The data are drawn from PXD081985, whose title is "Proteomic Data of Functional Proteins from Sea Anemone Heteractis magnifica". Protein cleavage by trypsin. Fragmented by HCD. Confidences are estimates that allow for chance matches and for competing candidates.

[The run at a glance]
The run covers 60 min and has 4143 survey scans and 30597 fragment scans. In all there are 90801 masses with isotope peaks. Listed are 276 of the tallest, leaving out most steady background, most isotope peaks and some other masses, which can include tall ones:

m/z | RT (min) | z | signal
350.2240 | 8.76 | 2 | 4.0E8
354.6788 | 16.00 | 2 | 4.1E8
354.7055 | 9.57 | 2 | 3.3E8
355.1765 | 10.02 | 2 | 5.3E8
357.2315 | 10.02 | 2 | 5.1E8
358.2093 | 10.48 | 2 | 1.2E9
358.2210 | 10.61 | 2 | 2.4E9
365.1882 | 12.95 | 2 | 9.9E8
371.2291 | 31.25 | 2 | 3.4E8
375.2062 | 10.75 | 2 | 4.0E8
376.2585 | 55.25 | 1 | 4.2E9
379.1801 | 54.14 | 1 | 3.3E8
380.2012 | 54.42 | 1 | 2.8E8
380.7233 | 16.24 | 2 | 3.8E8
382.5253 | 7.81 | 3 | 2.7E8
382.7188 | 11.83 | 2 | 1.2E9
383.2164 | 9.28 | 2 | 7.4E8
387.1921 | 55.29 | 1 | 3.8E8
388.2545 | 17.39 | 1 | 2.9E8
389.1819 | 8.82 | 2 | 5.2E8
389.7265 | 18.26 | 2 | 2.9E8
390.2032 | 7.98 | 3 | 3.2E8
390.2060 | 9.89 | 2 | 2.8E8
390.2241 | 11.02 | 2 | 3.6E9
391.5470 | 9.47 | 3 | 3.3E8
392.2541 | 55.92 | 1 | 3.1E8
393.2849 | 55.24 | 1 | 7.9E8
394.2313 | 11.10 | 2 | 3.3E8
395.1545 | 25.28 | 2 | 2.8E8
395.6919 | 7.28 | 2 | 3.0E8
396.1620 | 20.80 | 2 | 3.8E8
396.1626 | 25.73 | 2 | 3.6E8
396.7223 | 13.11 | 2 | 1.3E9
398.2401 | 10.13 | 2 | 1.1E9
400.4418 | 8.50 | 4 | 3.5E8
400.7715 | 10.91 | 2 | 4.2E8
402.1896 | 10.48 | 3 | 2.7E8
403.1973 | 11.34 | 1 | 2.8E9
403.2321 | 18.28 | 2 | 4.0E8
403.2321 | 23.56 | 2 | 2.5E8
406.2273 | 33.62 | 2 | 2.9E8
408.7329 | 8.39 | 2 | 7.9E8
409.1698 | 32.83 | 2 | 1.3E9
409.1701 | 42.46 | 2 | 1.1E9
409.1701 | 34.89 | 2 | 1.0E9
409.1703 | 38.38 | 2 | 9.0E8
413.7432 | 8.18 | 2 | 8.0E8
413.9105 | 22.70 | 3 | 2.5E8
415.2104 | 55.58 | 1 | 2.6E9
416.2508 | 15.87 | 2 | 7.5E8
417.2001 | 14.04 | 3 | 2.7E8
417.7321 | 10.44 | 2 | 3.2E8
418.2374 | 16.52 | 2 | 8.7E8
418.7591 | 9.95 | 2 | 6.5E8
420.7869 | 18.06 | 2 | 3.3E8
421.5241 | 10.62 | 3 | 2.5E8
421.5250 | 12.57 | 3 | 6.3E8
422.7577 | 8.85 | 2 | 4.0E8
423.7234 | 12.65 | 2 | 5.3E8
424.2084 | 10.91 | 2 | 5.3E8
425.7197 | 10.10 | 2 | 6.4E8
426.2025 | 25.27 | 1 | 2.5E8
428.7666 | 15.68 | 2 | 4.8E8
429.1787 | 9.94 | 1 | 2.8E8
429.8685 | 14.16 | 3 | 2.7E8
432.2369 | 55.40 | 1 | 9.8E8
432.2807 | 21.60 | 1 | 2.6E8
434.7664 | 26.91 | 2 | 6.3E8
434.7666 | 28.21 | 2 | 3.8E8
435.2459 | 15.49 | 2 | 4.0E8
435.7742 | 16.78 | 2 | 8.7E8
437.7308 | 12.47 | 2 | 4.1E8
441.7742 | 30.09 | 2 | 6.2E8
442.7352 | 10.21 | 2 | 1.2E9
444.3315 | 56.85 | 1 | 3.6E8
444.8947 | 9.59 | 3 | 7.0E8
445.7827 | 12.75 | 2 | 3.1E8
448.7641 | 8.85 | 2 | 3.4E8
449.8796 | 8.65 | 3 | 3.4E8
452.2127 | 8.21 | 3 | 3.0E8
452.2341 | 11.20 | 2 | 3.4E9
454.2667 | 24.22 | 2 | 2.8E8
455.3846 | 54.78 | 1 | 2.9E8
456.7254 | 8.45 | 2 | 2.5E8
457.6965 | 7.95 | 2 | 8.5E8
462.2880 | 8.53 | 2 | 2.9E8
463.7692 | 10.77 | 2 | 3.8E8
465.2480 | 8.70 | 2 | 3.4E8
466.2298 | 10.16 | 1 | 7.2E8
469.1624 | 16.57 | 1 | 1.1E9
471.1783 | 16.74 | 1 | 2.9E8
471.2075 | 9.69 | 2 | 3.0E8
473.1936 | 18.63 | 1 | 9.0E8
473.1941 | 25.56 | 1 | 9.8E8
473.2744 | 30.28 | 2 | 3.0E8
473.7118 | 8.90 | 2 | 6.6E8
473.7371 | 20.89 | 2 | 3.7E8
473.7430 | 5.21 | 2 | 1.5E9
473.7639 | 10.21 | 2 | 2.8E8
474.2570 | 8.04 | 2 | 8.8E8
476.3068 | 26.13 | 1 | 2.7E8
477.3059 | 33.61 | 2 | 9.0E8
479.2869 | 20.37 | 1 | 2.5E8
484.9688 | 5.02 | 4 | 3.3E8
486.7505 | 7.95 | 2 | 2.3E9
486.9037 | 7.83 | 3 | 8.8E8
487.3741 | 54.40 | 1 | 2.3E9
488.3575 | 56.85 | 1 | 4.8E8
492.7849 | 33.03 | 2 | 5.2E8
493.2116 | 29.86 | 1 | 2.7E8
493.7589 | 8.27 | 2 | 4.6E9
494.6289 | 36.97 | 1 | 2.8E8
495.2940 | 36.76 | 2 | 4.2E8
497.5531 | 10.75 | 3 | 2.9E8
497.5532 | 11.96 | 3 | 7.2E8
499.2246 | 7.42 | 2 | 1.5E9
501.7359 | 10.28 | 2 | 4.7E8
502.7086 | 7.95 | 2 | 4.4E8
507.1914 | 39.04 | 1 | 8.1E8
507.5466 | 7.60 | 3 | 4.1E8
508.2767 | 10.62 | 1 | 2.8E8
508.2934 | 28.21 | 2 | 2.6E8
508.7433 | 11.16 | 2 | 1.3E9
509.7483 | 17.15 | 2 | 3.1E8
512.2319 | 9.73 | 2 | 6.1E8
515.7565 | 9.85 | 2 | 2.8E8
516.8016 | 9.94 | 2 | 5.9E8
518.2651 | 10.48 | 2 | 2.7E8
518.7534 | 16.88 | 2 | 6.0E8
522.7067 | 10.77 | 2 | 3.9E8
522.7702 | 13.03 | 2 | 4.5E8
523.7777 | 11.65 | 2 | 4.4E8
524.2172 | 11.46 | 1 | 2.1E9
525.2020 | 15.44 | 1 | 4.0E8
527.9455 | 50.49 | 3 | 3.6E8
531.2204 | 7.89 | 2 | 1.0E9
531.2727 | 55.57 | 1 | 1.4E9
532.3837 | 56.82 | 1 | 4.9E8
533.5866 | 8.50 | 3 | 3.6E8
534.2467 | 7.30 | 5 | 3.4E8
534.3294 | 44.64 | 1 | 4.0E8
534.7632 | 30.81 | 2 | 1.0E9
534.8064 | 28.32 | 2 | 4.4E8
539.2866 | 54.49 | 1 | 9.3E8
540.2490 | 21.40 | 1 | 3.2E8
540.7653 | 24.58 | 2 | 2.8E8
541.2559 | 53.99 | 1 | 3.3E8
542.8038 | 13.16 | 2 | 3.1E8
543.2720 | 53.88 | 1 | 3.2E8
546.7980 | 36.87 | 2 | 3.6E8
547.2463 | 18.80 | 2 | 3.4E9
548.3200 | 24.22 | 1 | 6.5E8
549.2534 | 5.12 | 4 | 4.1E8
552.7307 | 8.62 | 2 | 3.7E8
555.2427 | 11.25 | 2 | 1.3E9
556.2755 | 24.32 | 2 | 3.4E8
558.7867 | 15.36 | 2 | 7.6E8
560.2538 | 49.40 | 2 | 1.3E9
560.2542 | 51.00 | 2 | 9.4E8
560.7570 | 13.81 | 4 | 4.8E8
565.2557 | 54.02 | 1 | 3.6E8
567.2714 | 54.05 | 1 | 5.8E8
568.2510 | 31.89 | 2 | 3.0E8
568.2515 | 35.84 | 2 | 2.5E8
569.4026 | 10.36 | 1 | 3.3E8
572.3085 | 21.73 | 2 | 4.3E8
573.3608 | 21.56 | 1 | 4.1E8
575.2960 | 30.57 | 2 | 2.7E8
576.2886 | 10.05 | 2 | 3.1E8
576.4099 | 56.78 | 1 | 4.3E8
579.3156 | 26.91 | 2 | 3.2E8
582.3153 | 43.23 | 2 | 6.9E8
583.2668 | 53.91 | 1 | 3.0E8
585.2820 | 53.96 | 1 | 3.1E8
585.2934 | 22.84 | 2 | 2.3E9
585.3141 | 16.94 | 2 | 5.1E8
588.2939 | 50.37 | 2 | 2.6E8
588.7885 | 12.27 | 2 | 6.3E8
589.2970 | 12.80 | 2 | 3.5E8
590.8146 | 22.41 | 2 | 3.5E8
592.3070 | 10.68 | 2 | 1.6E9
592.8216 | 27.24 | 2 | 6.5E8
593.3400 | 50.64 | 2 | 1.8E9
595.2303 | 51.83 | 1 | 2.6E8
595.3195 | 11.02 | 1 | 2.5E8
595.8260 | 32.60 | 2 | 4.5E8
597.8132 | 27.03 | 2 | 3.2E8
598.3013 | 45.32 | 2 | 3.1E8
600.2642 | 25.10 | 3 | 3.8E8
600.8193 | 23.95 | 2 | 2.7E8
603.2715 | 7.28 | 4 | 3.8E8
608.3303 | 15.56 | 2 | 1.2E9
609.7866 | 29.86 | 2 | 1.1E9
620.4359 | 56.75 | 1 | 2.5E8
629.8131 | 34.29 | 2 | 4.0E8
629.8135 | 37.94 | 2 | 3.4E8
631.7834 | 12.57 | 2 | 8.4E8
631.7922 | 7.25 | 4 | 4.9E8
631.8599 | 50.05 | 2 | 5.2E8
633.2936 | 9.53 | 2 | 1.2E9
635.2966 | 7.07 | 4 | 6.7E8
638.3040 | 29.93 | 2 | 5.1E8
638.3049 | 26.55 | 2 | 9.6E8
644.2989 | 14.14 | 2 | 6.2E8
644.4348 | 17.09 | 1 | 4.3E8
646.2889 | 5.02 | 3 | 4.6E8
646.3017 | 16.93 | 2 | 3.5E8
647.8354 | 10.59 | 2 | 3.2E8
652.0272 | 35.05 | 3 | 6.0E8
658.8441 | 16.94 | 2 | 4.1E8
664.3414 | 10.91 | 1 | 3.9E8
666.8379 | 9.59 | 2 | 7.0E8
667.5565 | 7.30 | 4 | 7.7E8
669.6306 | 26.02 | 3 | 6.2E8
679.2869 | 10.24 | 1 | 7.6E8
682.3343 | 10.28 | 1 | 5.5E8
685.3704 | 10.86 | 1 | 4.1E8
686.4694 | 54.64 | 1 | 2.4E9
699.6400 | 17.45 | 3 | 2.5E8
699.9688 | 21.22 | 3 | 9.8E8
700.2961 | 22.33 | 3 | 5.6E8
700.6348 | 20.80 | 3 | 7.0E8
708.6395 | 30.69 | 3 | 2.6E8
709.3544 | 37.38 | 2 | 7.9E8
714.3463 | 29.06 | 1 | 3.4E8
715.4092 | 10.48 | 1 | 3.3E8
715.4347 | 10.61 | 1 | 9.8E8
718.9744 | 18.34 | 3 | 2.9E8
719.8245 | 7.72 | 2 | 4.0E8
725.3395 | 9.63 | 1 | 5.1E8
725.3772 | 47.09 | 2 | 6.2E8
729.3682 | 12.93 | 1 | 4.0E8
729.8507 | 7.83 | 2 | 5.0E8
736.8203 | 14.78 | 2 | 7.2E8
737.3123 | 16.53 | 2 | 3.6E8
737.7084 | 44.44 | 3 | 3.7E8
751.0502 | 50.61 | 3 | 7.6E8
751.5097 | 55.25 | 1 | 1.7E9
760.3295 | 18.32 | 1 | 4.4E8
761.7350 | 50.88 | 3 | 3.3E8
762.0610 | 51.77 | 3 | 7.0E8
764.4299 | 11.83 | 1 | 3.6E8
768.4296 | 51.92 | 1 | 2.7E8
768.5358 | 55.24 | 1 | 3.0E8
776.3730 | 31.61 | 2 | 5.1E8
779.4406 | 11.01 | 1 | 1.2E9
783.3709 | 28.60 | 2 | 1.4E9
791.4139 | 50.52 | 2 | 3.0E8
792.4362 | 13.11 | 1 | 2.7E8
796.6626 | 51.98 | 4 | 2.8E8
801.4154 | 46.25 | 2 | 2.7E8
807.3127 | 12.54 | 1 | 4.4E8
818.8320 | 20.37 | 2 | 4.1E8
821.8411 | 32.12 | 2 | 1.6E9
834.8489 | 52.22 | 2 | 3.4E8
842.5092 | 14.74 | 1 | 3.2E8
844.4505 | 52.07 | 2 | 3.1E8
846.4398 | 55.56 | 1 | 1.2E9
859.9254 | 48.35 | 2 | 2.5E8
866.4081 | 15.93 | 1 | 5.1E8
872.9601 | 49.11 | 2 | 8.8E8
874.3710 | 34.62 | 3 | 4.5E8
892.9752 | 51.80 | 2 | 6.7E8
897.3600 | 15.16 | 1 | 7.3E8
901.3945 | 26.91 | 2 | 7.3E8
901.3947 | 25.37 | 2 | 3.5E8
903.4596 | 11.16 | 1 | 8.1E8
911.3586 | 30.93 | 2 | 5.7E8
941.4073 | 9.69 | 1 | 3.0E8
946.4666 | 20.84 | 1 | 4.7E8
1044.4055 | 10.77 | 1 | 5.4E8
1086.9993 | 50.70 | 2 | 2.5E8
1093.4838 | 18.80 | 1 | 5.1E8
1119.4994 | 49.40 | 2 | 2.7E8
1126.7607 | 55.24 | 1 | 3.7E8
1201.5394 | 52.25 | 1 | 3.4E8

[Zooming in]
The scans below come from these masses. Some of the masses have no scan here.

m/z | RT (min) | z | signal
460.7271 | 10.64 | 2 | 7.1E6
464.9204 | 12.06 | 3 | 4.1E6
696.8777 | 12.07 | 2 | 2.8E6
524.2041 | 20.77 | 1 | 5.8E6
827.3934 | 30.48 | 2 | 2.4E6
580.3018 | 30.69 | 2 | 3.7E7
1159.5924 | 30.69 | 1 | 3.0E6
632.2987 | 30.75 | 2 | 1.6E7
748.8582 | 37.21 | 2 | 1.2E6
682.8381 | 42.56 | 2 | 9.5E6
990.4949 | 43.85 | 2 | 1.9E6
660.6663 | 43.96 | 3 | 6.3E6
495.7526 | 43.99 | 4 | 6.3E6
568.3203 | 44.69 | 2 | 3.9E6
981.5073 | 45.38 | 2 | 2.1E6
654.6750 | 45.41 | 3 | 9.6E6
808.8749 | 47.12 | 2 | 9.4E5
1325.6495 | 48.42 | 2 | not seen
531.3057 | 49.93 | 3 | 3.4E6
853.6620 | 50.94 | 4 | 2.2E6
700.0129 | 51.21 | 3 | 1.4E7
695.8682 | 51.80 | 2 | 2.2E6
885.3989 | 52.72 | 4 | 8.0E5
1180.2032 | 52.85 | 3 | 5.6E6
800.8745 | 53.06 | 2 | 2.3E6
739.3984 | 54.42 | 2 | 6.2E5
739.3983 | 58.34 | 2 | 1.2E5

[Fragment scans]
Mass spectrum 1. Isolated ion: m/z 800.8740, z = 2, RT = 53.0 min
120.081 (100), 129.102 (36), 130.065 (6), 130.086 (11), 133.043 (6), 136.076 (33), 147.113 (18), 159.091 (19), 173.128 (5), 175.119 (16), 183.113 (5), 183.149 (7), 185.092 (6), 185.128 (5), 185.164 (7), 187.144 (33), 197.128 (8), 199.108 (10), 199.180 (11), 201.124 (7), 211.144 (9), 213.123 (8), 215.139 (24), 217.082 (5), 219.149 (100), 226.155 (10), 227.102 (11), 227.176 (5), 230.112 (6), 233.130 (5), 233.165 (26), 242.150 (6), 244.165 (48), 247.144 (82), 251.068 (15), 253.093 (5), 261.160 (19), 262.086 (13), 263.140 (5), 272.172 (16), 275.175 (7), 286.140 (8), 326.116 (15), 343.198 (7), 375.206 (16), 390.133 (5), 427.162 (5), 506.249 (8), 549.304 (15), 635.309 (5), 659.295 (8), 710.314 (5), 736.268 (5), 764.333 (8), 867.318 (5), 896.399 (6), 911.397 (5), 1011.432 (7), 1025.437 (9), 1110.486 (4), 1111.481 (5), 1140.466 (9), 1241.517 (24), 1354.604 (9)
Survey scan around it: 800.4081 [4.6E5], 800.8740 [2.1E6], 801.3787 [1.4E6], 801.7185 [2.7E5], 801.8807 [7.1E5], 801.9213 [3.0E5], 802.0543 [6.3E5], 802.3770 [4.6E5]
Candidate sequences:
1. VFITDNFEEMMPK (confident, 99%)
Peak annotations:
Imm-F: 120.081
y1-H2O+: 129.102
y1-NH3+: 130.086
y1+: 147.113
internal IT-CO: 187.144
internal IT-H2O: 197.128
internal IT: 215.139
internal TD: 217.082
a2+: 219.149
y2-H2O+: 226.155
internal FI-CO: 233.165
y2+: 244.165
b2+: 247.144
internal FI: 261.160
y3+: 375.206
internal EEM: 390.133
y4+: 506.249
y6+: 764.333
y7+: 911.397
y8+: 1025.437
y9+: 1140.466
y10+: 1241.517
y11+: 1354.604

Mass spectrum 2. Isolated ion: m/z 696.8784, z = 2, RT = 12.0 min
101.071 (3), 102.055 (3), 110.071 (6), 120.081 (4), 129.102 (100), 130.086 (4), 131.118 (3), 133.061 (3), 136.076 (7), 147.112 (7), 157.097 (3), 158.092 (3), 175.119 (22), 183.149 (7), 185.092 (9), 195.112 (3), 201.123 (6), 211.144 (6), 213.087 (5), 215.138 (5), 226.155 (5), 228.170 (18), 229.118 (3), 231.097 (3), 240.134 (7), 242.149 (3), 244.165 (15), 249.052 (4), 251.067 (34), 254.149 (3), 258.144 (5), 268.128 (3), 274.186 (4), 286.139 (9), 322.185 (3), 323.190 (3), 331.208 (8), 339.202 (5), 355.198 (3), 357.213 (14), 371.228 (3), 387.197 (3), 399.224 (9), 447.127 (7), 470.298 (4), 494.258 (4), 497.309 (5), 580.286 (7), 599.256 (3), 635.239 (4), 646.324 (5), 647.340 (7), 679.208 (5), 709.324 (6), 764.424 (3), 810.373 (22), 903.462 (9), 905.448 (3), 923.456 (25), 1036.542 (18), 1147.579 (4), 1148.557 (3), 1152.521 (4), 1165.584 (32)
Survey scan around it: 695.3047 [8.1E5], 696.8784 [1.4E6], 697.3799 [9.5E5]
Candidate sequences:
1. VKEILTEQYNR (confident, 99%)
Peak annotations:
Imm-Q: 101.071
Imm-E: 102.055
Imm-Y: 136.076
y1-NH3+: 158.092
y1+: 175.119
b2-NH3+: 211.144
b2+: 228.170
b3-H2O+: 339.202
b3+: 357.213
internal KEI: 371.228
b4+: 470.298
y4+: 580.286
y10++: 647.340
y5+: 709.324
y6+: 810.373
y7-H2O+: 905.448
y7+: 923.456
y8+: 1036.542
y9-H2O+: 1147.579
y9-NH3+: 1148.557
y9+: 1165.584

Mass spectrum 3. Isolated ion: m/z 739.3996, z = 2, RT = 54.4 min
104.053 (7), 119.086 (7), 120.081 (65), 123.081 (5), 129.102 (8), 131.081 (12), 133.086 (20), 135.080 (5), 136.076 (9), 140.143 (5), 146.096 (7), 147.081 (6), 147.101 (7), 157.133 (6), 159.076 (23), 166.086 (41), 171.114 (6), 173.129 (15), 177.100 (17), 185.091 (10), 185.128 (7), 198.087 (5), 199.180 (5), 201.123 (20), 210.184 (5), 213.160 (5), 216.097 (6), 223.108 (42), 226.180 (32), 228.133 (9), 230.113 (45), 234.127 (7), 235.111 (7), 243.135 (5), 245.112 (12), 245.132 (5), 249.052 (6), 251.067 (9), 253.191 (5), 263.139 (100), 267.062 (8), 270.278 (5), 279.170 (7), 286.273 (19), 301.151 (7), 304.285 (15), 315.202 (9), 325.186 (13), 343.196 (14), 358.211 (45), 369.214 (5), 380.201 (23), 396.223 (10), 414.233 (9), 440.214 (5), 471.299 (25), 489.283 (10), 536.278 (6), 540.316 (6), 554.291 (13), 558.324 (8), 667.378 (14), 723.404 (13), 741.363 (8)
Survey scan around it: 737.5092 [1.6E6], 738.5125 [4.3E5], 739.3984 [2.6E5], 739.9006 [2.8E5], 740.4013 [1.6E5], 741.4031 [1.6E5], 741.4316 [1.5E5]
Candidate sequences:
1. SAALAGTIIEGASLGF (fairly confident, 90%)
Peak annotations:
Imm-F: 120.081
a2+: 131.081
b2+: 159.076
y1+: 166.086
internal GAS-H2O: 198.087
internal GAS: 216.097
y2+: 223.108
b3+: 230.113
a4+: 315.202
b4-H2O+: 325.186
b4+: 343.196
b5-H2O+: 396.223
b5+: 414.233
b7-H2O+: 554.291
b8-H2O+: 667.378

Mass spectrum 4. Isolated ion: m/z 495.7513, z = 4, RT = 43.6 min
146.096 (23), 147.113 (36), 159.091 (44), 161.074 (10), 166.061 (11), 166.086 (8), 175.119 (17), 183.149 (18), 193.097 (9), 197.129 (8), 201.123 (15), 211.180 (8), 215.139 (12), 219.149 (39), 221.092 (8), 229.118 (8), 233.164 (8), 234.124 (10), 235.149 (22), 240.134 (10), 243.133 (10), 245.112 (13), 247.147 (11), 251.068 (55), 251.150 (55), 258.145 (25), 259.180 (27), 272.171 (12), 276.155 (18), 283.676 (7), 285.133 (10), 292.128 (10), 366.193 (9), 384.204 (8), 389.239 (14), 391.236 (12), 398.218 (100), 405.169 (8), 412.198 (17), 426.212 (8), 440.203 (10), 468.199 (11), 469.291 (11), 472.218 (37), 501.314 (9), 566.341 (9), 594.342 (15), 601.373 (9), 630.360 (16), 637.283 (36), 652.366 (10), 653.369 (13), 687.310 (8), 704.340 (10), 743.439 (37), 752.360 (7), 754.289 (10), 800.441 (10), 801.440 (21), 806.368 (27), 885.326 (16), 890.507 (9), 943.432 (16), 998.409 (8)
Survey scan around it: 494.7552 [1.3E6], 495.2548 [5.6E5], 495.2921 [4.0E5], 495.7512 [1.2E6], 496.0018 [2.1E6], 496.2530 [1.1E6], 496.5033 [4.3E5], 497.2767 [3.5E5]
Candidate sequences:
1. IHFVPISGWHGDNMLEK (confident, 99%)
Peak annotations:
y1+: 147.113
Imm-W: 159.091
b2+: 251.150
y2-H2O+: 258.145
y2+: 276.155
internal HFV: 384.204
y3+: 389.239
b3+: 398.218
internal SGWH: 468.199
y8++: 472.218
a5+: 566.341
b5+: 594.342
y11++: 637.283
y7+: 806.368
y8+: 943.432

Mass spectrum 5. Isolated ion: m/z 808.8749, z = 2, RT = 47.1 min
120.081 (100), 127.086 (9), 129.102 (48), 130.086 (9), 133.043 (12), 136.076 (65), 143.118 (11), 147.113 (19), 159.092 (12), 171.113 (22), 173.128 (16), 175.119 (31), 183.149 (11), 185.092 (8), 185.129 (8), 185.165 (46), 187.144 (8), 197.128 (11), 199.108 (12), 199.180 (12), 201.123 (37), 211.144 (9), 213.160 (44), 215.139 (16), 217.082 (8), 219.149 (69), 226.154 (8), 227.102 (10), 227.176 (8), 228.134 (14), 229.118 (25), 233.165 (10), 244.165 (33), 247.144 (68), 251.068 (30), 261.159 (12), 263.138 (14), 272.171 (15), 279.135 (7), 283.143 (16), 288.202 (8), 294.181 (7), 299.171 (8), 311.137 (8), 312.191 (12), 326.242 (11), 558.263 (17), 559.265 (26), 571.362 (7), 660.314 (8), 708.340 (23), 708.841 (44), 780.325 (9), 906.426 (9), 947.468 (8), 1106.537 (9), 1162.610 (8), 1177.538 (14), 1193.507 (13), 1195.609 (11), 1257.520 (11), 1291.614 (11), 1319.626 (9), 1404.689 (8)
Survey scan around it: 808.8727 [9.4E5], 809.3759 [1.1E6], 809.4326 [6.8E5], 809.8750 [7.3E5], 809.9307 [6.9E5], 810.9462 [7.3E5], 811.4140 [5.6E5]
Relative to scan 1, the neutral mass is about 16.00 Da heavier. The peaks in common include scan 1's b2+, y1+ and y2+. Moved by the same mass: that scan's y6+ to 780.325, y10+ to 1257.520.
Candidate sequences:
1. VFITDNFEEM(+15.99)MPK (tentative, 55%)
2. VFITDNFEEMM(+15.99)PK (doubtful, 30%)
These differ only in where the modification sits.
Peak annotations (best match):
Imm-F: 120.081
y1-H2O+: 129.102
y1-NH3+: 130.086
y1+: 147.113
a2+: 219.149
y2-H2O+: 226.154
y2+: 244.165
b2+: 247.144
y6+: 780.325
y10-CH4SO+: 1193.507
y10+: 1257.520

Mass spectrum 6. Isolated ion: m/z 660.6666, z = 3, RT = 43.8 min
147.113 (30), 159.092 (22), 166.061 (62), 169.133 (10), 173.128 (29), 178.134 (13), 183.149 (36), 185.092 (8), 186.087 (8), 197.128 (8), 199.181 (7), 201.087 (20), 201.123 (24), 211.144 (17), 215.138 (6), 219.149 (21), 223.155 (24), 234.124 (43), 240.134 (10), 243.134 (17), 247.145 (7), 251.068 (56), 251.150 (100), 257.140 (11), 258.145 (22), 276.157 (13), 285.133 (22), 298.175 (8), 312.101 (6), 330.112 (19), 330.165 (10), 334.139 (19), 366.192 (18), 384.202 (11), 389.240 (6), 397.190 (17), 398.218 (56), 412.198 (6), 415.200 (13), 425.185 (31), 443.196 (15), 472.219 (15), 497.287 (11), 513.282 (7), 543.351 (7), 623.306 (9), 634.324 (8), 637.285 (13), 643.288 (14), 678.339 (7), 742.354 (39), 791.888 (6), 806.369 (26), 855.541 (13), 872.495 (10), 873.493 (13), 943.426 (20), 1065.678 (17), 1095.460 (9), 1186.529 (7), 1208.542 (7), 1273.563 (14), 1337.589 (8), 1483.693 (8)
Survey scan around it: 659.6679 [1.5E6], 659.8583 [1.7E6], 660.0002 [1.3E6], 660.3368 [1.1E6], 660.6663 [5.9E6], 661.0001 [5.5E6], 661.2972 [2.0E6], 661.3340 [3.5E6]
Same neutral mass as scan 4, in a different charge state and at about the same time. Shared peaks include that scan's b3+, y1+, y2+, y3+, y7+, y8+, y8++ and y11++.
Candidate sequences:
1. IHFVPISGWHGDNMLEK (confident, 99%)
Peak annotations:
y1+: 147.113
Imm-W: 159.092
a2+: 223.155
b2+: 251.150
y2-H2O+: 258.145
y2+: 276.157
internal PIS: 298.175
internal HFV: 384.202
y3+: 389.240
b3+: 398.218
y8++: 472.219
b4+: 497.287
y5+: 634.324
y11++: 637.285
internal PISGWH: 678.339
y13++: 742.354
y14++: 791.888
y7+: 806.369
y8+: 943.426
y10+: 1186.529
y11+: 1273.563
y13+: 1483.693

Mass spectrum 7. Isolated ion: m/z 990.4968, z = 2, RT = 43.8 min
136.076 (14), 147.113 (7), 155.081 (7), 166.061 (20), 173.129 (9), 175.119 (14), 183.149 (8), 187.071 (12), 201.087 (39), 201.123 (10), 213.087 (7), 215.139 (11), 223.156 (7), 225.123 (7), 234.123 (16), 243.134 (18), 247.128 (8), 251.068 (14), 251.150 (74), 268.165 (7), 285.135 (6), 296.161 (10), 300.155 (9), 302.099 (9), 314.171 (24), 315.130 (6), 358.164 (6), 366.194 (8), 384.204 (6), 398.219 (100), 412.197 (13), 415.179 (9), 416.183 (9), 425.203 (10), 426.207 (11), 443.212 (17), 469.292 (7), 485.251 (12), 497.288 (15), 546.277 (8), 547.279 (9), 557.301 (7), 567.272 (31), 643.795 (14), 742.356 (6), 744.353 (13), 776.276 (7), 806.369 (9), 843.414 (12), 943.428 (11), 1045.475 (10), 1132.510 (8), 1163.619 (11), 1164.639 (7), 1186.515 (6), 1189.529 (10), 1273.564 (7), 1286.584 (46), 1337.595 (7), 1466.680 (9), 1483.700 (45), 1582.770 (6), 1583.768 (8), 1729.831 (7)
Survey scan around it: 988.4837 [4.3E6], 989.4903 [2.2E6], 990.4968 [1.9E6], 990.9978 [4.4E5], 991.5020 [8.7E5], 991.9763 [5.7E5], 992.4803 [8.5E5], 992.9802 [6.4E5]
The same neutral mass as scan 6, at another charge and at about the same time. The peaks in common include that scan's b3+, b4+, y1+, y7+, y8+, y11+, y13+ and y13++.
Candidate sequences:
1. IHFVPISGWHGDNMLEK (confident, 99%)
Peak annotations:
y1+: 147.113
a2+: 223.156
b2+: 251.150
internal HFV: 384.204
b3+: 398.219
a4+: 469.292
b4+: 497.288
y13++: 742.356
y7+: 806.369
y8+: 943.428
y11+: 1273.564
y13-NH3+: 1466.680
y13+: 1483.700
y14+: 1582.770
y14+ 13C: 1583.768
y15+: 1729.831

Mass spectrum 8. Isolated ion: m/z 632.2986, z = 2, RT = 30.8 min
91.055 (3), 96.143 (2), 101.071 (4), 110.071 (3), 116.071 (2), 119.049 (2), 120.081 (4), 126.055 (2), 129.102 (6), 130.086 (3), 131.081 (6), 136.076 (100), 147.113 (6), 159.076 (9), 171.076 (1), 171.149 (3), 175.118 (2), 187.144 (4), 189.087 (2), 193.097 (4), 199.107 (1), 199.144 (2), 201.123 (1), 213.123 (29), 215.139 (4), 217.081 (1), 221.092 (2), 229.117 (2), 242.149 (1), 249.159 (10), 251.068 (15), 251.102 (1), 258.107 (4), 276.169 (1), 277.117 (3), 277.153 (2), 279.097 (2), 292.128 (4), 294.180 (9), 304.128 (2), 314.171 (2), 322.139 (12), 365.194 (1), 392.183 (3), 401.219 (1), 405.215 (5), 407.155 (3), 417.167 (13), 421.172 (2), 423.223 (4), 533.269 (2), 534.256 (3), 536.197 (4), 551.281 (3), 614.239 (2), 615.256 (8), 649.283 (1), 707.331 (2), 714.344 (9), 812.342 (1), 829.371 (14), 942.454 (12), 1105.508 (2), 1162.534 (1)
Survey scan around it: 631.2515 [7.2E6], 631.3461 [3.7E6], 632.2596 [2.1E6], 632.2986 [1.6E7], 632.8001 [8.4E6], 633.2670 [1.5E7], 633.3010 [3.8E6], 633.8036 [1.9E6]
Candidate sequences:
1. TGYLDYQEFK (confident, 99%)
Peak annotations:
Imm-Q: 101.071
Imm-F: 120.081
y1-H2O+: 129.102
y1-NH3+: 130.086
a2+: 131.081
Imm-Y: 136.076
y1+: 147.113
b2+: 159.076
internal GY-CO: 193.097
internal LD-CO: 201.123
internal GY: 221.092
internal LD: 229.117
internal DY-CO: 251.102
internal QE: 258.107
y2-H2O+: 276.169
internal EF: 277.117
y2-NH3+: 277.153
internal DY: 279.097
internal YQ: 292.128
y2+: 294.180
b3-H2O+: 304.128
b3+: 322.139
internal YLD: 392.183
y3-H2O+: 405.215
internal DYQ: 407.155
internal YQE: 421.172
y3+: 423.223
y4-H2O+: 533.269
y4-NH3+: 534.256
internal DYQE: 536.197
y4+: 551.281
y5+: 714.344
y6-NH3+: 812.342
y6+: 829.371
y7+: 942.454
y8+: 1105.508
y9+: 1162.534

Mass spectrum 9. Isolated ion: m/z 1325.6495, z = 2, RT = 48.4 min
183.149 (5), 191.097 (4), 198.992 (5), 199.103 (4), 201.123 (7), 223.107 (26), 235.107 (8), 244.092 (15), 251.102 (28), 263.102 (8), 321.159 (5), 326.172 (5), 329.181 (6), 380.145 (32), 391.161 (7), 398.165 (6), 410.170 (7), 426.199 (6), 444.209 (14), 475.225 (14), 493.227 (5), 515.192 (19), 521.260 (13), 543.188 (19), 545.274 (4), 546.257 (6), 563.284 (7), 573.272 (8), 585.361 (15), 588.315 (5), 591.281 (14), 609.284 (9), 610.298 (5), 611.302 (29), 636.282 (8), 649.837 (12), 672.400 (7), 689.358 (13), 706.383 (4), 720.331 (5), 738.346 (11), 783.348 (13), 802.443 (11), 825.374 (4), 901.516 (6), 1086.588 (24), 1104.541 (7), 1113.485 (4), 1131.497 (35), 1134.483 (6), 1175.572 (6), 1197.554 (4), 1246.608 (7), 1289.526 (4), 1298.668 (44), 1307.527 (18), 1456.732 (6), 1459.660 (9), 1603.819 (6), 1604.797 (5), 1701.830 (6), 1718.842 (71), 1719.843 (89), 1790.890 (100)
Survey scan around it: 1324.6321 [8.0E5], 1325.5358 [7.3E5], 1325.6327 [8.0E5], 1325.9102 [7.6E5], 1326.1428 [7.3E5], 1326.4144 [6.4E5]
Candidate sequences:
1. AAASSSPERSYELPDGQVITIGNER at M+3 (fairly confident, 90%)
Peak annotations:
internal LPD: 326.172
internal SYE: 380.145
internal PDGQ: 398.165
y4+: 475.225
internal SYEL: 493.227
y5+: 588.315
y12++: 649.837
y6+: 689.358
y13++: 706.383
y7+: 802.443
y8+: 901.516
y10+: 1086.588
y12+: 1298.668
y16+: 1790.890

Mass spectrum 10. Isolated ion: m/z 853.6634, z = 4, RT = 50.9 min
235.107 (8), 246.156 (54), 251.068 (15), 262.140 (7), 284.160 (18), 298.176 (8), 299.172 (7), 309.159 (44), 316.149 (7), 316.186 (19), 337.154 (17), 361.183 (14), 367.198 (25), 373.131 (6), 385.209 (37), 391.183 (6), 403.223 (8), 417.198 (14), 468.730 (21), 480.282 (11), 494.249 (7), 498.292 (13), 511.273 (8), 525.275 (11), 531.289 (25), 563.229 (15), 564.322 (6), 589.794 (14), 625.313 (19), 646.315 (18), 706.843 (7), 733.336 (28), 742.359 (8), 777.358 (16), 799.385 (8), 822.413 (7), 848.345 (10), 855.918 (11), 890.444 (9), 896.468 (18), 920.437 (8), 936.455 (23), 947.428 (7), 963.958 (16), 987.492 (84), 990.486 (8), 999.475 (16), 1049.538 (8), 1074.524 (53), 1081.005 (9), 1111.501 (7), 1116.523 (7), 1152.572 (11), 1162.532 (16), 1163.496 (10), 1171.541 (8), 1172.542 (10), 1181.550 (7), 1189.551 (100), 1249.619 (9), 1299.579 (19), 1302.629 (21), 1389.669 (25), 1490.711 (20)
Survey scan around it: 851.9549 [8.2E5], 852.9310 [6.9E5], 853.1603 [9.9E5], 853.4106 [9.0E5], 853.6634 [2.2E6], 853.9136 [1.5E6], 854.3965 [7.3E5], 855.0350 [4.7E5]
Candidate sequences:
1. KHQAVEENIEAYASEINALHSQVDGLGDEDK at M+2 (confident, 99%)
Peak annotations:
y2+: 262.140
internal QAV: 299.172
internal VDGL: 385.209
y3+: 391.183
b8++: 468.730
b9++: 525.275
y5+: 563.229
b5+: 564.322
b10++: 589.794
b11++: 625.313
b12++: 706.843
y7+: 733.336
b13++: 742.359
b14-NH3++: 777.358
y15++: 799.385
b7+: 822.413
y16++: 855.918
y17++: 920.437
b8+: 936.455
y9+: 947.428
b17++: 963.958
b18-H2O++: 990.486
b18++: 999.475
b9+: 1049.538
y20++: 1081.005
y21++: 1116.523
y11+: 1162.532
y22-NH3++: 1172.542
b11+: 1249.619
y12+: 1299.579

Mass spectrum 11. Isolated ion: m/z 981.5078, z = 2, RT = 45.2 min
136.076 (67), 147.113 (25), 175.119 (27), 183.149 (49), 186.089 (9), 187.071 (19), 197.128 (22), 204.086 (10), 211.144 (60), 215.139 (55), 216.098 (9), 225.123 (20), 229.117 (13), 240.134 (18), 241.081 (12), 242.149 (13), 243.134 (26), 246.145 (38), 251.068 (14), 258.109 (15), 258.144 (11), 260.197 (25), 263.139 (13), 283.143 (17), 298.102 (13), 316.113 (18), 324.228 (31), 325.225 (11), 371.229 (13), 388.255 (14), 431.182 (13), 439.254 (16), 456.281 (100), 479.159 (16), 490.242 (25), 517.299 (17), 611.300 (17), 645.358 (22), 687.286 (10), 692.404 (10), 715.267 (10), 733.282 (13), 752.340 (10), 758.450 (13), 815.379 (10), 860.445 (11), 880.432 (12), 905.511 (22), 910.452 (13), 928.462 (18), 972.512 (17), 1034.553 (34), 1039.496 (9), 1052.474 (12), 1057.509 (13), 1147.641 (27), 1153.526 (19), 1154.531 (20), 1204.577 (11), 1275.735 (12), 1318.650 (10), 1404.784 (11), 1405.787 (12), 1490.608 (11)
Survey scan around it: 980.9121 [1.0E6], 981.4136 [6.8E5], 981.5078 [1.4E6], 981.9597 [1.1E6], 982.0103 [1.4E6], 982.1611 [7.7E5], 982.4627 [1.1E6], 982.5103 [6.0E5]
Candidate sequences:
1. EIEGEEKIEFIQEQLK (confident, 99%)
Peak annotations:
y1+: 147.113
a2+: 215.139
b2-H2O+: 225.123
b2+: 243.134
y2+: 260.197
internal EGE-H2O: 298.102
internal EGE: 316.113
y3-NH3+: 371.229
y3+: 388.255
y4+: 517.299
y5+: 645.358
b6+: 687.286
y6+: 758.450
b7+: 815.379
y14++: 860.445
y7+: 905.511
b8-H2O+: 910.452
b8+: 928.462
parent-H2O++: 972.512
y8+: 1034.553
b9-H2O+: 1039.496
b9+: 1057.509
y9+: 1147.641
b10+: 1204.577
y10+: 1275.735
y11+: 1404.784
y11+ 13C: 1405.787

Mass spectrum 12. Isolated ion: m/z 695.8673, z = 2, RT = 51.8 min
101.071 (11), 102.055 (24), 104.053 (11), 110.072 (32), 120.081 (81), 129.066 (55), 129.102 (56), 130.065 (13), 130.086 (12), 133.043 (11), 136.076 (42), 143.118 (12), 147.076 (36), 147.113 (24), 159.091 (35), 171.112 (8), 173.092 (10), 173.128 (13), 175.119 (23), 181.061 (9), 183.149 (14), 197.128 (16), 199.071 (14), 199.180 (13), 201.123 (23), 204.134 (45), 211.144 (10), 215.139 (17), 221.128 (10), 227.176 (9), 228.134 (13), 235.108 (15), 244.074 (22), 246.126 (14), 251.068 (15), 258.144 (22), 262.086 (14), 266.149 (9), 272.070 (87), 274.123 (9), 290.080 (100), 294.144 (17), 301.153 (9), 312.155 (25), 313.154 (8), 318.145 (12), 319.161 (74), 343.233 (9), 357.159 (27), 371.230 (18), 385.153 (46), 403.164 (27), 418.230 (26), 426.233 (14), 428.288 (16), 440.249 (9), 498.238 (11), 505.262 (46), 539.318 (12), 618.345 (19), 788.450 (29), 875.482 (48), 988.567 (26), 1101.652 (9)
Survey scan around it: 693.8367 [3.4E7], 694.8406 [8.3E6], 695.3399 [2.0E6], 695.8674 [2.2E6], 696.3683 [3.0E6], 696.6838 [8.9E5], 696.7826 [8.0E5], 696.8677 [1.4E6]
Candidate sequences:
1. EC(+57.02)ILSGLLSVN(+0.98)GK (confident, 99%)
Peak annotations:
a1+: 102.055
y1-H2O+: 129.102
y1-NH3+: 130.086
Imm-C(cam): 133.043
internal GL-CO: 143.118
y1+: 147.113
internal GL: 171.112
internal LS-CO: 173.128
internal IL-CO: 199.180
internal LS: 201.123
y2+: 204.134
internal IL: 227.176
internal C(+57.02)I-CO: 246.126
internal LSG: 258.144
a2+: 262.086
b2-H2O+: 272.070
internal C(+57.02)I: 274.123
b2+: 290.080
y3-H2O+: 301.153
y3+: 319.161
internal ILSG: 371.230
b3-H2O+: 385.153
b3+: 403.164
y4+: 418.230
b4-H2O+: 498.238
y5+: 505.262
y6+: 618.345
y8+: 788.450
y9+: 875.482
y10+: 988.567
y11+: 1101.652

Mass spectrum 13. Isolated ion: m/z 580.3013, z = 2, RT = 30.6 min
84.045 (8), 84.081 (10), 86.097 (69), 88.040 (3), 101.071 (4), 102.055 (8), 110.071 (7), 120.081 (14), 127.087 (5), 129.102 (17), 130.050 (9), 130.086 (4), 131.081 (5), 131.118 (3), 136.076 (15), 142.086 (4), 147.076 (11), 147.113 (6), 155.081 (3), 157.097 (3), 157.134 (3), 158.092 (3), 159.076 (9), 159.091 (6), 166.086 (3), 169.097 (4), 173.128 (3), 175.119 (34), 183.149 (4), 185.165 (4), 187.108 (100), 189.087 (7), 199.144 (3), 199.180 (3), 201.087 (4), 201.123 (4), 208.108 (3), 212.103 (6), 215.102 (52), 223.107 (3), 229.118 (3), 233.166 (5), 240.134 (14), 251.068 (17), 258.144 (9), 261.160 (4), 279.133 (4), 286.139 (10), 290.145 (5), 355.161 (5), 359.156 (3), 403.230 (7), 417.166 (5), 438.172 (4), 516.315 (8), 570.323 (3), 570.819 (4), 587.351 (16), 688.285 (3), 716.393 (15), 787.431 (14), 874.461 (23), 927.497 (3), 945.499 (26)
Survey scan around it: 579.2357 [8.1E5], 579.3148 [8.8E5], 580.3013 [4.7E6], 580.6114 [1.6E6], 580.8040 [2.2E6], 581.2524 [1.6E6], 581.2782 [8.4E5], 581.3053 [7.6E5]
Candidate sequences:
1. DVASAEALIDR (confident, 99%)
Peak annotations:
Imm-E-H2O: 84.045
Imm-L/I: 86.097
a1+: 88.040
Imm-E: 102.055
internal AS-CO: 131.081
y1-NH3+: 158.092
internal AS: 159.076
y1+: 175.119
a2+: 187.108
internal AE: 201.087
internal ID-CO: 201.123
b2+: 215.102
internal ID: 229.118
a3+: 258.144
b3+: 286.139
y2+: 290.145
b4-H2O+: 355.161
internal ASAE: 359.156
y3+: 403.230
y4+: 516.315
y5-NH3+: 570.323
y5+: 587.351
y6+: 716.393
y7+: 787.431
y8+: 874.461
y9+: 945.499

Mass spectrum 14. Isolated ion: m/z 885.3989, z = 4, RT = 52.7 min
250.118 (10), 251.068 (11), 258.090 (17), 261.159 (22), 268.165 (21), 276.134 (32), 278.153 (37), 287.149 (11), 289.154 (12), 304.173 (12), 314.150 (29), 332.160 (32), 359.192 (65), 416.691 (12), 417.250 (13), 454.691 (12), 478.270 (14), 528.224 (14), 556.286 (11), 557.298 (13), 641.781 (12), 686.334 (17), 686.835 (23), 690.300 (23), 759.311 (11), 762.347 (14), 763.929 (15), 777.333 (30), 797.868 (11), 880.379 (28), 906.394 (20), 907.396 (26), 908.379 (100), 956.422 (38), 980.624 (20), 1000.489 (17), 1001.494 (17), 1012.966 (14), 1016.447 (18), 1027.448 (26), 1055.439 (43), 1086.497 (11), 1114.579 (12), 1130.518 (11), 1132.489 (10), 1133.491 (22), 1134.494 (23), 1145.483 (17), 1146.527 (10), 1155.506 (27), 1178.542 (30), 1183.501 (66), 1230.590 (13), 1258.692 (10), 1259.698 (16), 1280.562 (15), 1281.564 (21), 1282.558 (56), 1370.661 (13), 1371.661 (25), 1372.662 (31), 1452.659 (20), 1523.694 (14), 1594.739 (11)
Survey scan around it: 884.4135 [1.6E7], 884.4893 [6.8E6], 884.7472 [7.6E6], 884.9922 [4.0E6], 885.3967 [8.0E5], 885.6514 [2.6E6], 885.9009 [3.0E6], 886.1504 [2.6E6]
Candidate sequences:
1. FRC(+57.02)PEAMFQPSFLGMESAGIHETC(+57.02)YNSIMK (fairly confident, 90%)
Peak annotations:
y2+: 278.153
b2-NH3+: 287.149
b2+: 304.173
internal PSF-H2O: 314.150
internal PSF: 332.160
y4+: 478.270
y10++: 641.781
b5+: 690.300
y13++: 762.347
b13-NH3++: 797.868
b16-NH3++: 956.422
y8+: 1016.447
y9+: 1145.483
y10+: 1282.558
y12+: 1452.659
y13+: 1523.694
b13-NH3+: 1594.739

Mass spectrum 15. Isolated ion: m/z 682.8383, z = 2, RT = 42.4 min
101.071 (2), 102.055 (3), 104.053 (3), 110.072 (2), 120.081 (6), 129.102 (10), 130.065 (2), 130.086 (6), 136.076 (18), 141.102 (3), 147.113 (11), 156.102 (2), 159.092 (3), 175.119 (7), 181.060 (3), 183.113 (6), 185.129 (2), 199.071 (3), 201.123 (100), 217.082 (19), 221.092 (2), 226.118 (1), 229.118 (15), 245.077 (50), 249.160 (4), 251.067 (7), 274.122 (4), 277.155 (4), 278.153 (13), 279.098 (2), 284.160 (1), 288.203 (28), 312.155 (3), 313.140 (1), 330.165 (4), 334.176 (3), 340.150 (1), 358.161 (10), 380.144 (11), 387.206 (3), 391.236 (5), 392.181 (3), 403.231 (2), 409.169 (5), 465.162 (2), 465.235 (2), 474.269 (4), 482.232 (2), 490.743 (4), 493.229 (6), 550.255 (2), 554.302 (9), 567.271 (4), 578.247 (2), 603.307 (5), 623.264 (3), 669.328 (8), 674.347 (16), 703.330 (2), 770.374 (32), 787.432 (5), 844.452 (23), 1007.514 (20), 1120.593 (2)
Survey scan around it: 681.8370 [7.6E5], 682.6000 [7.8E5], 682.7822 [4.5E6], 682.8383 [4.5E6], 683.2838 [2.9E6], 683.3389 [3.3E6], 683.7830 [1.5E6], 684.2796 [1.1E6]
Candidate sequences:
1. DEIYGIAEADLR (confident, 99%)
Peak annotations:
Imm-E: 102.055
Imm-Y: 136.076
y1+: 175.119
a2+: 217.082
b2+: 245.077
y2+: 288.203
a3+: 330.165
internal IYG: 334.176
b3-H2O+: 340.150
b3+: 358.161
y3+: 403.231
y4+: 474.269
b5+: 578.247
y5+: 603.307
y6+: 674.347
y7+: 787.432
y8+: 844.452
y9+: 1007.514
y10+: 1120.593

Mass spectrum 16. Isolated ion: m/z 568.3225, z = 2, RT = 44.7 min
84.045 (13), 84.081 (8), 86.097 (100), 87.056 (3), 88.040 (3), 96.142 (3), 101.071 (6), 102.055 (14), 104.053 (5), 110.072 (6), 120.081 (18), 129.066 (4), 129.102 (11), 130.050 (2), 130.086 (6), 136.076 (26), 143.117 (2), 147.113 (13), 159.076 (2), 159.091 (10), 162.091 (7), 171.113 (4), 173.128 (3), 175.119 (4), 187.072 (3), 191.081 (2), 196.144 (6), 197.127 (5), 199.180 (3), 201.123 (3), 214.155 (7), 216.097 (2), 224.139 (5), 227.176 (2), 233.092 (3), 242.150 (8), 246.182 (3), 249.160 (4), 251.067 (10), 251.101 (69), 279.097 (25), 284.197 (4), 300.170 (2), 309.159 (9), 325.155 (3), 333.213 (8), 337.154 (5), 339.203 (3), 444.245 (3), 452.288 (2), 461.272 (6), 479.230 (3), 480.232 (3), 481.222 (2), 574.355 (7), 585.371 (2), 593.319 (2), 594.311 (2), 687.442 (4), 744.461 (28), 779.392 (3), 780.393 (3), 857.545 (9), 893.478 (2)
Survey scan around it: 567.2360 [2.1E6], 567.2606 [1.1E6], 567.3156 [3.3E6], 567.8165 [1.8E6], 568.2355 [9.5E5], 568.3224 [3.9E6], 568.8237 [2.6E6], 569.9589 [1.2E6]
Candidate sequences:
1. DYIGLIQSVK (confident, 99%)
Peak annotations:
Imm-Q-NH3: 84.045
Imm-K-NH3: 84.081
Imm-L/I: 86.097
a1+: 88.040
Imm-Q: 101.071
y1-H2O+: 129.102
y1-NH3+: 130.086
Imm-Y: 136.076
internal IG-CO: 143.117
y1+: 147.113
internal IG: 171.113
internal LI-CO: 199.180
internal IQ-CO: 214.155
internal QS: 216.097
internal LI: 227.176
internal IQ: 242.150
y2+: 246.182
a2+: 251.101
b2+: 279.097
internal IGL: 284.197
y3+: 333.213
y4-NH3+: 444.245
y4+: 461.272
y5+: 574.355
y6+: 687.442
y7+: 744.461
y8+: 857.545

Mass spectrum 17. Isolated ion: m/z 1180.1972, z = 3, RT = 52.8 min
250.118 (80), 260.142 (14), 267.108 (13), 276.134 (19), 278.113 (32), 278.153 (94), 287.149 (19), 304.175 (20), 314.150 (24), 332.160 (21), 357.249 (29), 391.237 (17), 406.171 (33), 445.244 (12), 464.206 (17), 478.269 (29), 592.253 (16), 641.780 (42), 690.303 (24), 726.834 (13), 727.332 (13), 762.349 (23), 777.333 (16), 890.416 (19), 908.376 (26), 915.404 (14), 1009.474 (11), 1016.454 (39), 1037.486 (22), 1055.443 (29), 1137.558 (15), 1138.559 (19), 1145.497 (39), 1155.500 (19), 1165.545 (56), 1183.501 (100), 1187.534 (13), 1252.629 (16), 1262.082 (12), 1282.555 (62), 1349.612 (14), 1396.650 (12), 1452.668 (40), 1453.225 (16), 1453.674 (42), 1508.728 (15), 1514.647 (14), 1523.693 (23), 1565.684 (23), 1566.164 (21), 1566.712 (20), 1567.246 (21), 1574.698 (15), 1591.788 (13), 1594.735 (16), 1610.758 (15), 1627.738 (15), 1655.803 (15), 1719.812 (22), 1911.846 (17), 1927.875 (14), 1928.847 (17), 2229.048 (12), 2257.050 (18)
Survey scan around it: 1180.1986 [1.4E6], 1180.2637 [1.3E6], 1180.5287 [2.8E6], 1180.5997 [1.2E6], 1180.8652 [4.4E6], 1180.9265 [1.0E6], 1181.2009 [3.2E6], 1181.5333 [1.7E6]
The same neutral mass as scan 14, in a different charge state and at about the same time. The peaks in common include that scan's y4+, y8+, y9+, y10+, y10++, y12+, y13+ and y13++.
Candidate sequences:
1. FRC(+57.02)PEAMFQPSFLGMESAGIHETC(+57.02)YNSIMK (fairly confident, 90%)
Peak annotations:
internal YN-CO: 250.118
y2-H2O+: 260.142
internal HE: 267.108
internal FQ: 276.134
internal YN: 278.113
y2+: 278.153
b2-NH3+: 287.149
b2+: 304.175
internal PSF-H2O: 314.150
internal PSF: 332.160
y3+: 391.237
internal PSFL: 445.244
b3+: 464.206
y4+: 478.269
y10++: 641.780
b5+: 690.303
y12++: 726.834
y12++ 13C: 727.332
y13++: 762.349
y7+: 915.404
y8+: 1016.454
y9+: 1145.497
b22++: 1262.082
y10+: 1282.555
y12+: 1452.668
y12+ 13C: 1453.674
y13+: 1523.693
b27-H2O++: 1565.684
b27-NH3++: 1566.164
b13-NH3+: 1594.735
b16+: 1928.847
b20+: 2257.050

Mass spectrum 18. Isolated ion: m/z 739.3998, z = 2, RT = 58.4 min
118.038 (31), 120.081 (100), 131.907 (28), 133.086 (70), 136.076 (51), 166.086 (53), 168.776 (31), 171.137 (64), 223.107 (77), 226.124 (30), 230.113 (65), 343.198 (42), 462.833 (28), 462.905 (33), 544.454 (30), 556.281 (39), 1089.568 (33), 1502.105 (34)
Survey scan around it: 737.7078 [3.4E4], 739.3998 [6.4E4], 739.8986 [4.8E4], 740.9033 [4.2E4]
Same precursor as scan 3, but 4 min later. Recurring here: scan 3's b3+, b4+, y1+ and y2+.
Candidate sequences:
1. SAALAGTIIEGASLGF (fairly confident, 90%)
Peak annotations:
Imm-F: 120.081
y1+: 166.086
y2+: 223.107
b3+: 230.113
b4+: 343.198

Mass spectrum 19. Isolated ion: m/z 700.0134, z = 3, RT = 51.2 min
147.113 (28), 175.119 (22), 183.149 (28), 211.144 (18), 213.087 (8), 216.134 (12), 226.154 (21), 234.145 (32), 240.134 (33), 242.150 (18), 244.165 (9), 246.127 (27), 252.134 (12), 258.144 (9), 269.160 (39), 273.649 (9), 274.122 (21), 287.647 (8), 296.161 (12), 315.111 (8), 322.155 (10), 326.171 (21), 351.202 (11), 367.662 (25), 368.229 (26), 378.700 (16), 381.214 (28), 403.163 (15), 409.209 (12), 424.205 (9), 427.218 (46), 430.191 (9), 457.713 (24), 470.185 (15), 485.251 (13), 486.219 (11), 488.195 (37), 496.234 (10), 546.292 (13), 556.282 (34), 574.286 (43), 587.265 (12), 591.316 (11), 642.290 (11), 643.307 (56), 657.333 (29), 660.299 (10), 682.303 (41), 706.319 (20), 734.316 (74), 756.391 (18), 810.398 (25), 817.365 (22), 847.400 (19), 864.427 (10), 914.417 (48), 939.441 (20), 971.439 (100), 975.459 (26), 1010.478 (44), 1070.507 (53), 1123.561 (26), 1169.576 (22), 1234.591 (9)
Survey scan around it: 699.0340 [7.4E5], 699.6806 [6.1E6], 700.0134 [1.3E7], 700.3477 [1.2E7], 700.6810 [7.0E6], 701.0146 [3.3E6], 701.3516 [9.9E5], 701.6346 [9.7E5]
Candidate sequences:
1. RGIC(+57.02)SEPKVVGPC(+57.02)TAYFR at M+1 (fairly confident, 90%)
Peak annotations:
y1+: 175.119
internal GPC(+57.02): 315.111
y7++: 457.713
y3+: 485.251
y8++: 486.219
y4+: 556.282
y5+: 657.333
y6+: 817.365
y7+: 914.417
y8+: 971.439
y9+: 1070.507
y10+: 1169.576

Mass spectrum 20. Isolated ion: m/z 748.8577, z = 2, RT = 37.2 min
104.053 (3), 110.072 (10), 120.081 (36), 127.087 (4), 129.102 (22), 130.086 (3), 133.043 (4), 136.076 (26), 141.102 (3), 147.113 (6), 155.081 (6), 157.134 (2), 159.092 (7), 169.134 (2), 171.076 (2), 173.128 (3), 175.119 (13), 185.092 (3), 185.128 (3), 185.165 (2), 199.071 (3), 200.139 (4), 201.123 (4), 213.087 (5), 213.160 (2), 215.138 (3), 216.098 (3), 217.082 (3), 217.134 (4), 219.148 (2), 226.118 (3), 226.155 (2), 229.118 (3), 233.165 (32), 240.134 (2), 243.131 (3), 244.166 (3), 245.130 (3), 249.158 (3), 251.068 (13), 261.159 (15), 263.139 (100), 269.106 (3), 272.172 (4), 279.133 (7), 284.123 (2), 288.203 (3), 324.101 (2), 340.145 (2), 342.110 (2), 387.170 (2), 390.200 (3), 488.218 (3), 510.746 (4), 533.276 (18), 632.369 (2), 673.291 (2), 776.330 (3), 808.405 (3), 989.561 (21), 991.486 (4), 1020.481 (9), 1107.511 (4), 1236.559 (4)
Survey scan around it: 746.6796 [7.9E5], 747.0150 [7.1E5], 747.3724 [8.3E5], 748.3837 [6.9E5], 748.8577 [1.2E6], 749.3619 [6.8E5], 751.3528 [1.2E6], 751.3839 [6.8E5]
Candidate sequences:
1. FLESPDFQPSMAK (confident, 99%)
Peak annotations:
Imm-M: 104.053
Imm-F: 120.081
y1-H2O+: 129.102
y1-NH3+: 130.086
y1+: 147.113
y2-H2O+: 200.139
y2-NH3+: 201.123
a2+: 233.165
b2+: 261.159
internal PSMA: 387.170
b3+: 390.200
y9++: 510.746
y5+: 533.276
y7+: 808.405
y9+: 1020.481
y10+: 1107.511
y11+: 1236.559

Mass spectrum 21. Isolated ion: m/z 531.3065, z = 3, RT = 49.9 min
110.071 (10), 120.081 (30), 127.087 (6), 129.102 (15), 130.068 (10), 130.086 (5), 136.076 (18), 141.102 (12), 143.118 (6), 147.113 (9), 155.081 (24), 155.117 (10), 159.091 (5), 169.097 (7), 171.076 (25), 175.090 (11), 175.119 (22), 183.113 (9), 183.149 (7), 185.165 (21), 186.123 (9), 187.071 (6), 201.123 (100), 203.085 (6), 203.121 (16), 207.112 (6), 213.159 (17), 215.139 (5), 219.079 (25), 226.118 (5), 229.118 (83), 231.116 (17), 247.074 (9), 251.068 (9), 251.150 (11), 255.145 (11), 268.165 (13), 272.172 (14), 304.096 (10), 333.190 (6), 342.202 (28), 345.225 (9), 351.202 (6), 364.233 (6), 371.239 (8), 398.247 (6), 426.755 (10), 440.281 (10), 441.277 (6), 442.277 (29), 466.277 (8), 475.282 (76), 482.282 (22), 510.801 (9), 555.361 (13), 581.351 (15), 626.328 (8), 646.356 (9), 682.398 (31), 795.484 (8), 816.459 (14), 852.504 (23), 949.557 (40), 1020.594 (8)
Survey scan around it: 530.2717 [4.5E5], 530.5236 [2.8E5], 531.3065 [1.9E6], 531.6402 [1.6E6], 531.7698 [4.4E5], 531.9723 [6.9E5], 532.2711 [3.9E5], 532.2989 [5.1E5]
Candidate sequences:
1. DLLVMAPGLTVHAVR (confident, 99%)
Peak annotations:
Imm-H: 110.071
internal PG-CO: 127.087
internal AP-CO: 141.102
internal PG: 155.081
internal AP: 169.097
internal MA-CO: 175.090
y1+: 175.119
internal LV-CO: 185.165
a2+: 201.123
internal MA: 203.085
internal VM-CO: 203.121
internal LV: 213.159
internal LT: 215.139
internal APG: 226.118
b2+: 229.118
internal VM: 231.116
internal PGL: 268.165
y6-NH3++: 333.190
b3+: 342.202
y3+: 345.225
y7++: 398.247
y8++: 426.755
y9-H2O++: 466.277
y9++: 475.282
y4+: 482.282
y10++: 510.801
y5+: 581.351
y6+: 682.398
y7+: 795.484
y8+: 852.504
y9+: 949.557
y10+: 1020.594

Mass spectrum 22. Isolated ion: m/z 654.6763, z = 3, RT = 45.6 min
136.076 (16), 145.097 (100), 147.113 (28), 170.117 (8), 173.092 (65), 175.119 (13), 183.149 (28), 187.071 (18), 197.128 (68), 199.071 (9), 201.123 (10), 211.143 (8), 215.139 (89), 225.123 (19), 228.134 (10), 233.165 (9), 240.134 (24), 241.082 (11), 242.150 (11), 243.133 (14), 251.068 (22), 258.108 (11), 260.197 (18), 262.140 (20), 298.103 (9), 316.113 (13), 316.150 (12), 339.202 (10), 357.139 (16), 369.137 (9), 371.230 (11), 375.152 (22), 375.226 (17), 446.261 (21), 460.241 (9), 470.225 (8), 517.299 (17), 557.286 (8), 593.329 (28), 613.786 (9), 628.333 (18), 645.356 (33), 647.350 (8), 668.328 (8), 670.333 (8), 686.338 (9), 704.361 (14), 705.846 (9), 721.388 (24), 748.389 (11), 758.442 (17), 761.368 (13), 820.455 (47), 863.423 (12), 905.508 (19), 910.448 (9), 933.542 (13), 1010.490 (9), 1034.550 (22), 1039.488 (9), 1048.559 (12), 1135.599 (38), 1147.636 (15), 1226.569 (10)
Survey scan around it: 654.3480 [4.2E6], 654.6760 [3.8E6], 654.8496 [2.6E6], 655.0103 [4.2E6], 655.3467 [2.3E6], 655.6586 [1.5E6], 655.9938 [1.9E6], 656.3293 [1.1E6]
The same neutral mass as scan 11, at another charge and at about the same time. The peaks in common include scan 11's y1+, y2+, y4+, y5+, y6+, y7+, y8+ and y9+.
Candidate sequences:
1. EIEGEEKIEFIQEQLK (confident, 99%)
Peak annotations:
y1+: 147.113
a2+: 215.139
b2-H2O+: 225.123
b2+: 243.133
y2+: 260.197
internal EGE-H2O: 298.103
internal EGE: 316.113
y3-NH3+: 371.230
y4+: 517.299
y5-NH3+: 628.333
y5+: 645.356
y6+: 758.442
y7+: 905.508
b8-H2O+: 910.448
y8+: 1034.550
b9-H2O+: 1039.488
y9+: 1147.636

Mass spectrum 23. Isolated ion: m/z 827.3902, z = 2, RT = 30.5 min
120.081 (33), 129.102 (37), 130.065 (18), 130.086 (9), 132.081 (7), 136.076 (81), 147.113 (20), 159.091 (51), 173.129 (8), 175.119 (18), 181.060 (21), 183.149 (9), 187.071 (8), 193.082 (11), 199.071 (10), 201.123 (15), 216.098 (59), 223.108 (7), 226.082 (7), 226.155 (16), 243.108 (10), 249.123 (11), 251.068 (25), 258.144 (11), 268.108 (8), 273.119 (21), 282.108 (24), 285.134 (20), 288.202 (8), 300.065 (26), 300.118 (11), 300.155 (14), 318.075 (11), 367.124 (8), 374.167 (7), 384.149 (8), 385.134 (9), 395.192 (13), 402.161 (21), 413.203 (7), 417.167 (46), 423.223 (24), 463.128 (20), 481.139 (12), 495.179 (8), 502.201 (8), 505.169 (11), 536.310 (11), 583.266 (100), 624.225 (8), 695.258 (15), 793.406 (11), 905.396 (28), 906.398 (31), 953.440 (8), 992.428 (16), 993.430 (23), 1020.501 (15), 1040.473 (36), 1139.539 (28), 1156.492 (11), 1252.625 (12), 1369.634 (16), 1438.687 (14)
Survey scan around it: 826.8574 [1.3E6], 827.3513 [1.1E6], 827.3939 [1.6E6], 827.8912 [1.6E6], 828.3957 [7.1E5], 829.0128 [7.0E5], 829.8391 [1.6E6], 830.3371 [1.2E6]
Candidate sequences:
1. SQGEIVSC(+57.02)QEIFEK (confident, 99%)
Peak annotations:
Imm-F: 120.081
y1-H2O+: 129.102
y1-NH3+: 130.086
y1+: 147.113
b2-NH3+: 199.071
b2+: 216.098
y2-H2O+: 258.144
b3+: 273.119
internal GEI: 300.155
a4+: 374.167
b4-H2O+: 384.149
b4-NH3+: 385.134
b4+: 402.161
y3+: 423.223
internal SC(+57.02)QE: 505.169
y4+: 536.310
y6+: 793.406
y7+: 953.440
y8+: 1040.473
y9+: 1139.539
y10+: 1252.625
y12+: 1438.687

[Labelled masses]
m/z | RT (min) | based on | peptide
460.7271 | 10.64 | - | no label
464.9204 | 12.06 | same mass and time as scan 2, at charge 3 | VKEILTEQYNR
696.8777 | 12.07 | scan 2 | VKEILTEQYNR
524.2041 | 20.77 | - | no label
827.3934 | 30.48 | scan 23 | SQGEIVSC(+57.02)QEIFEK
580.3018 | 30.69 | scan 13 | DVASAEALIDR
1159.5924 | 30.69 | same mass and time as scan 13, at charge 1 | DVASAEALIDR
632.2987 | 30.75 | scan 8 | TGYLDYQEFK
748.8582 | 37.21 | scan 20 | FLESPDFQPSMAK
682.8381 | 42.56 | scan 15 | DEIYGIAEADLR
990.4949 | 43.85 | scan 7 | IHFVPISGWHGDNMLEK
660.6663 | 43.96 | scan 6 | IHFVPISGWHGDNMLEK
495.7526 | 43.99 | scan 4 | IHFVPISGWHGDNMLEK
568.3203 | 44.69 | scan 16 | DYIGLIQSVK
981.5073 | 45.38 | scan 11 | EIEGEEKIEFIQEQLK
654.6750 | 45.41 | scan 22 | EIEGEEKIEFIQEQLK
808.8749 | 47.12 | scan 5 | VFITDNFEEM(+15.99)MPK (site uncertain)
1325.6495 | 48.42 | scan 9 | AAASSSPERSYELPDGQVITIGNER at M+3
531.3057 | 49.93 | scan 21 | DLLVMAPGLTVHAVR
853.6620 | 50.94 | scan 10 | KHQAVEENIEAYASEINALHSQVDGLGDEDK at M+2
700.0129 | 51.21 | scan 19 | RGIC(+57.02)SEPKVVGPC(+57.02)TAYFR at M+1
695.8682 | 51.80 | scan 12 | EC(+57.02)ILSGLLSVN(+0.98)GK
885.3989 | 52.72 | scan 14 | FRC(+57.02)PEAMFQPSFLGMESAGIHETC(+57.02)YNSIMK
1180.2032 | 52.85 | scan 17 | FRC(+57.02)PEAMFQPSFLGMESAGIHETC(+57.02)YNSIMK
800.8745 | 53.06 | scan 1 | VFITDNFEEMMPK
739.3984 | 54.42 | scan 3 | SAALAGTIIEGASLGF
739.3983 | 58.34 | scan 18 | SAALAGTIIEGASLGF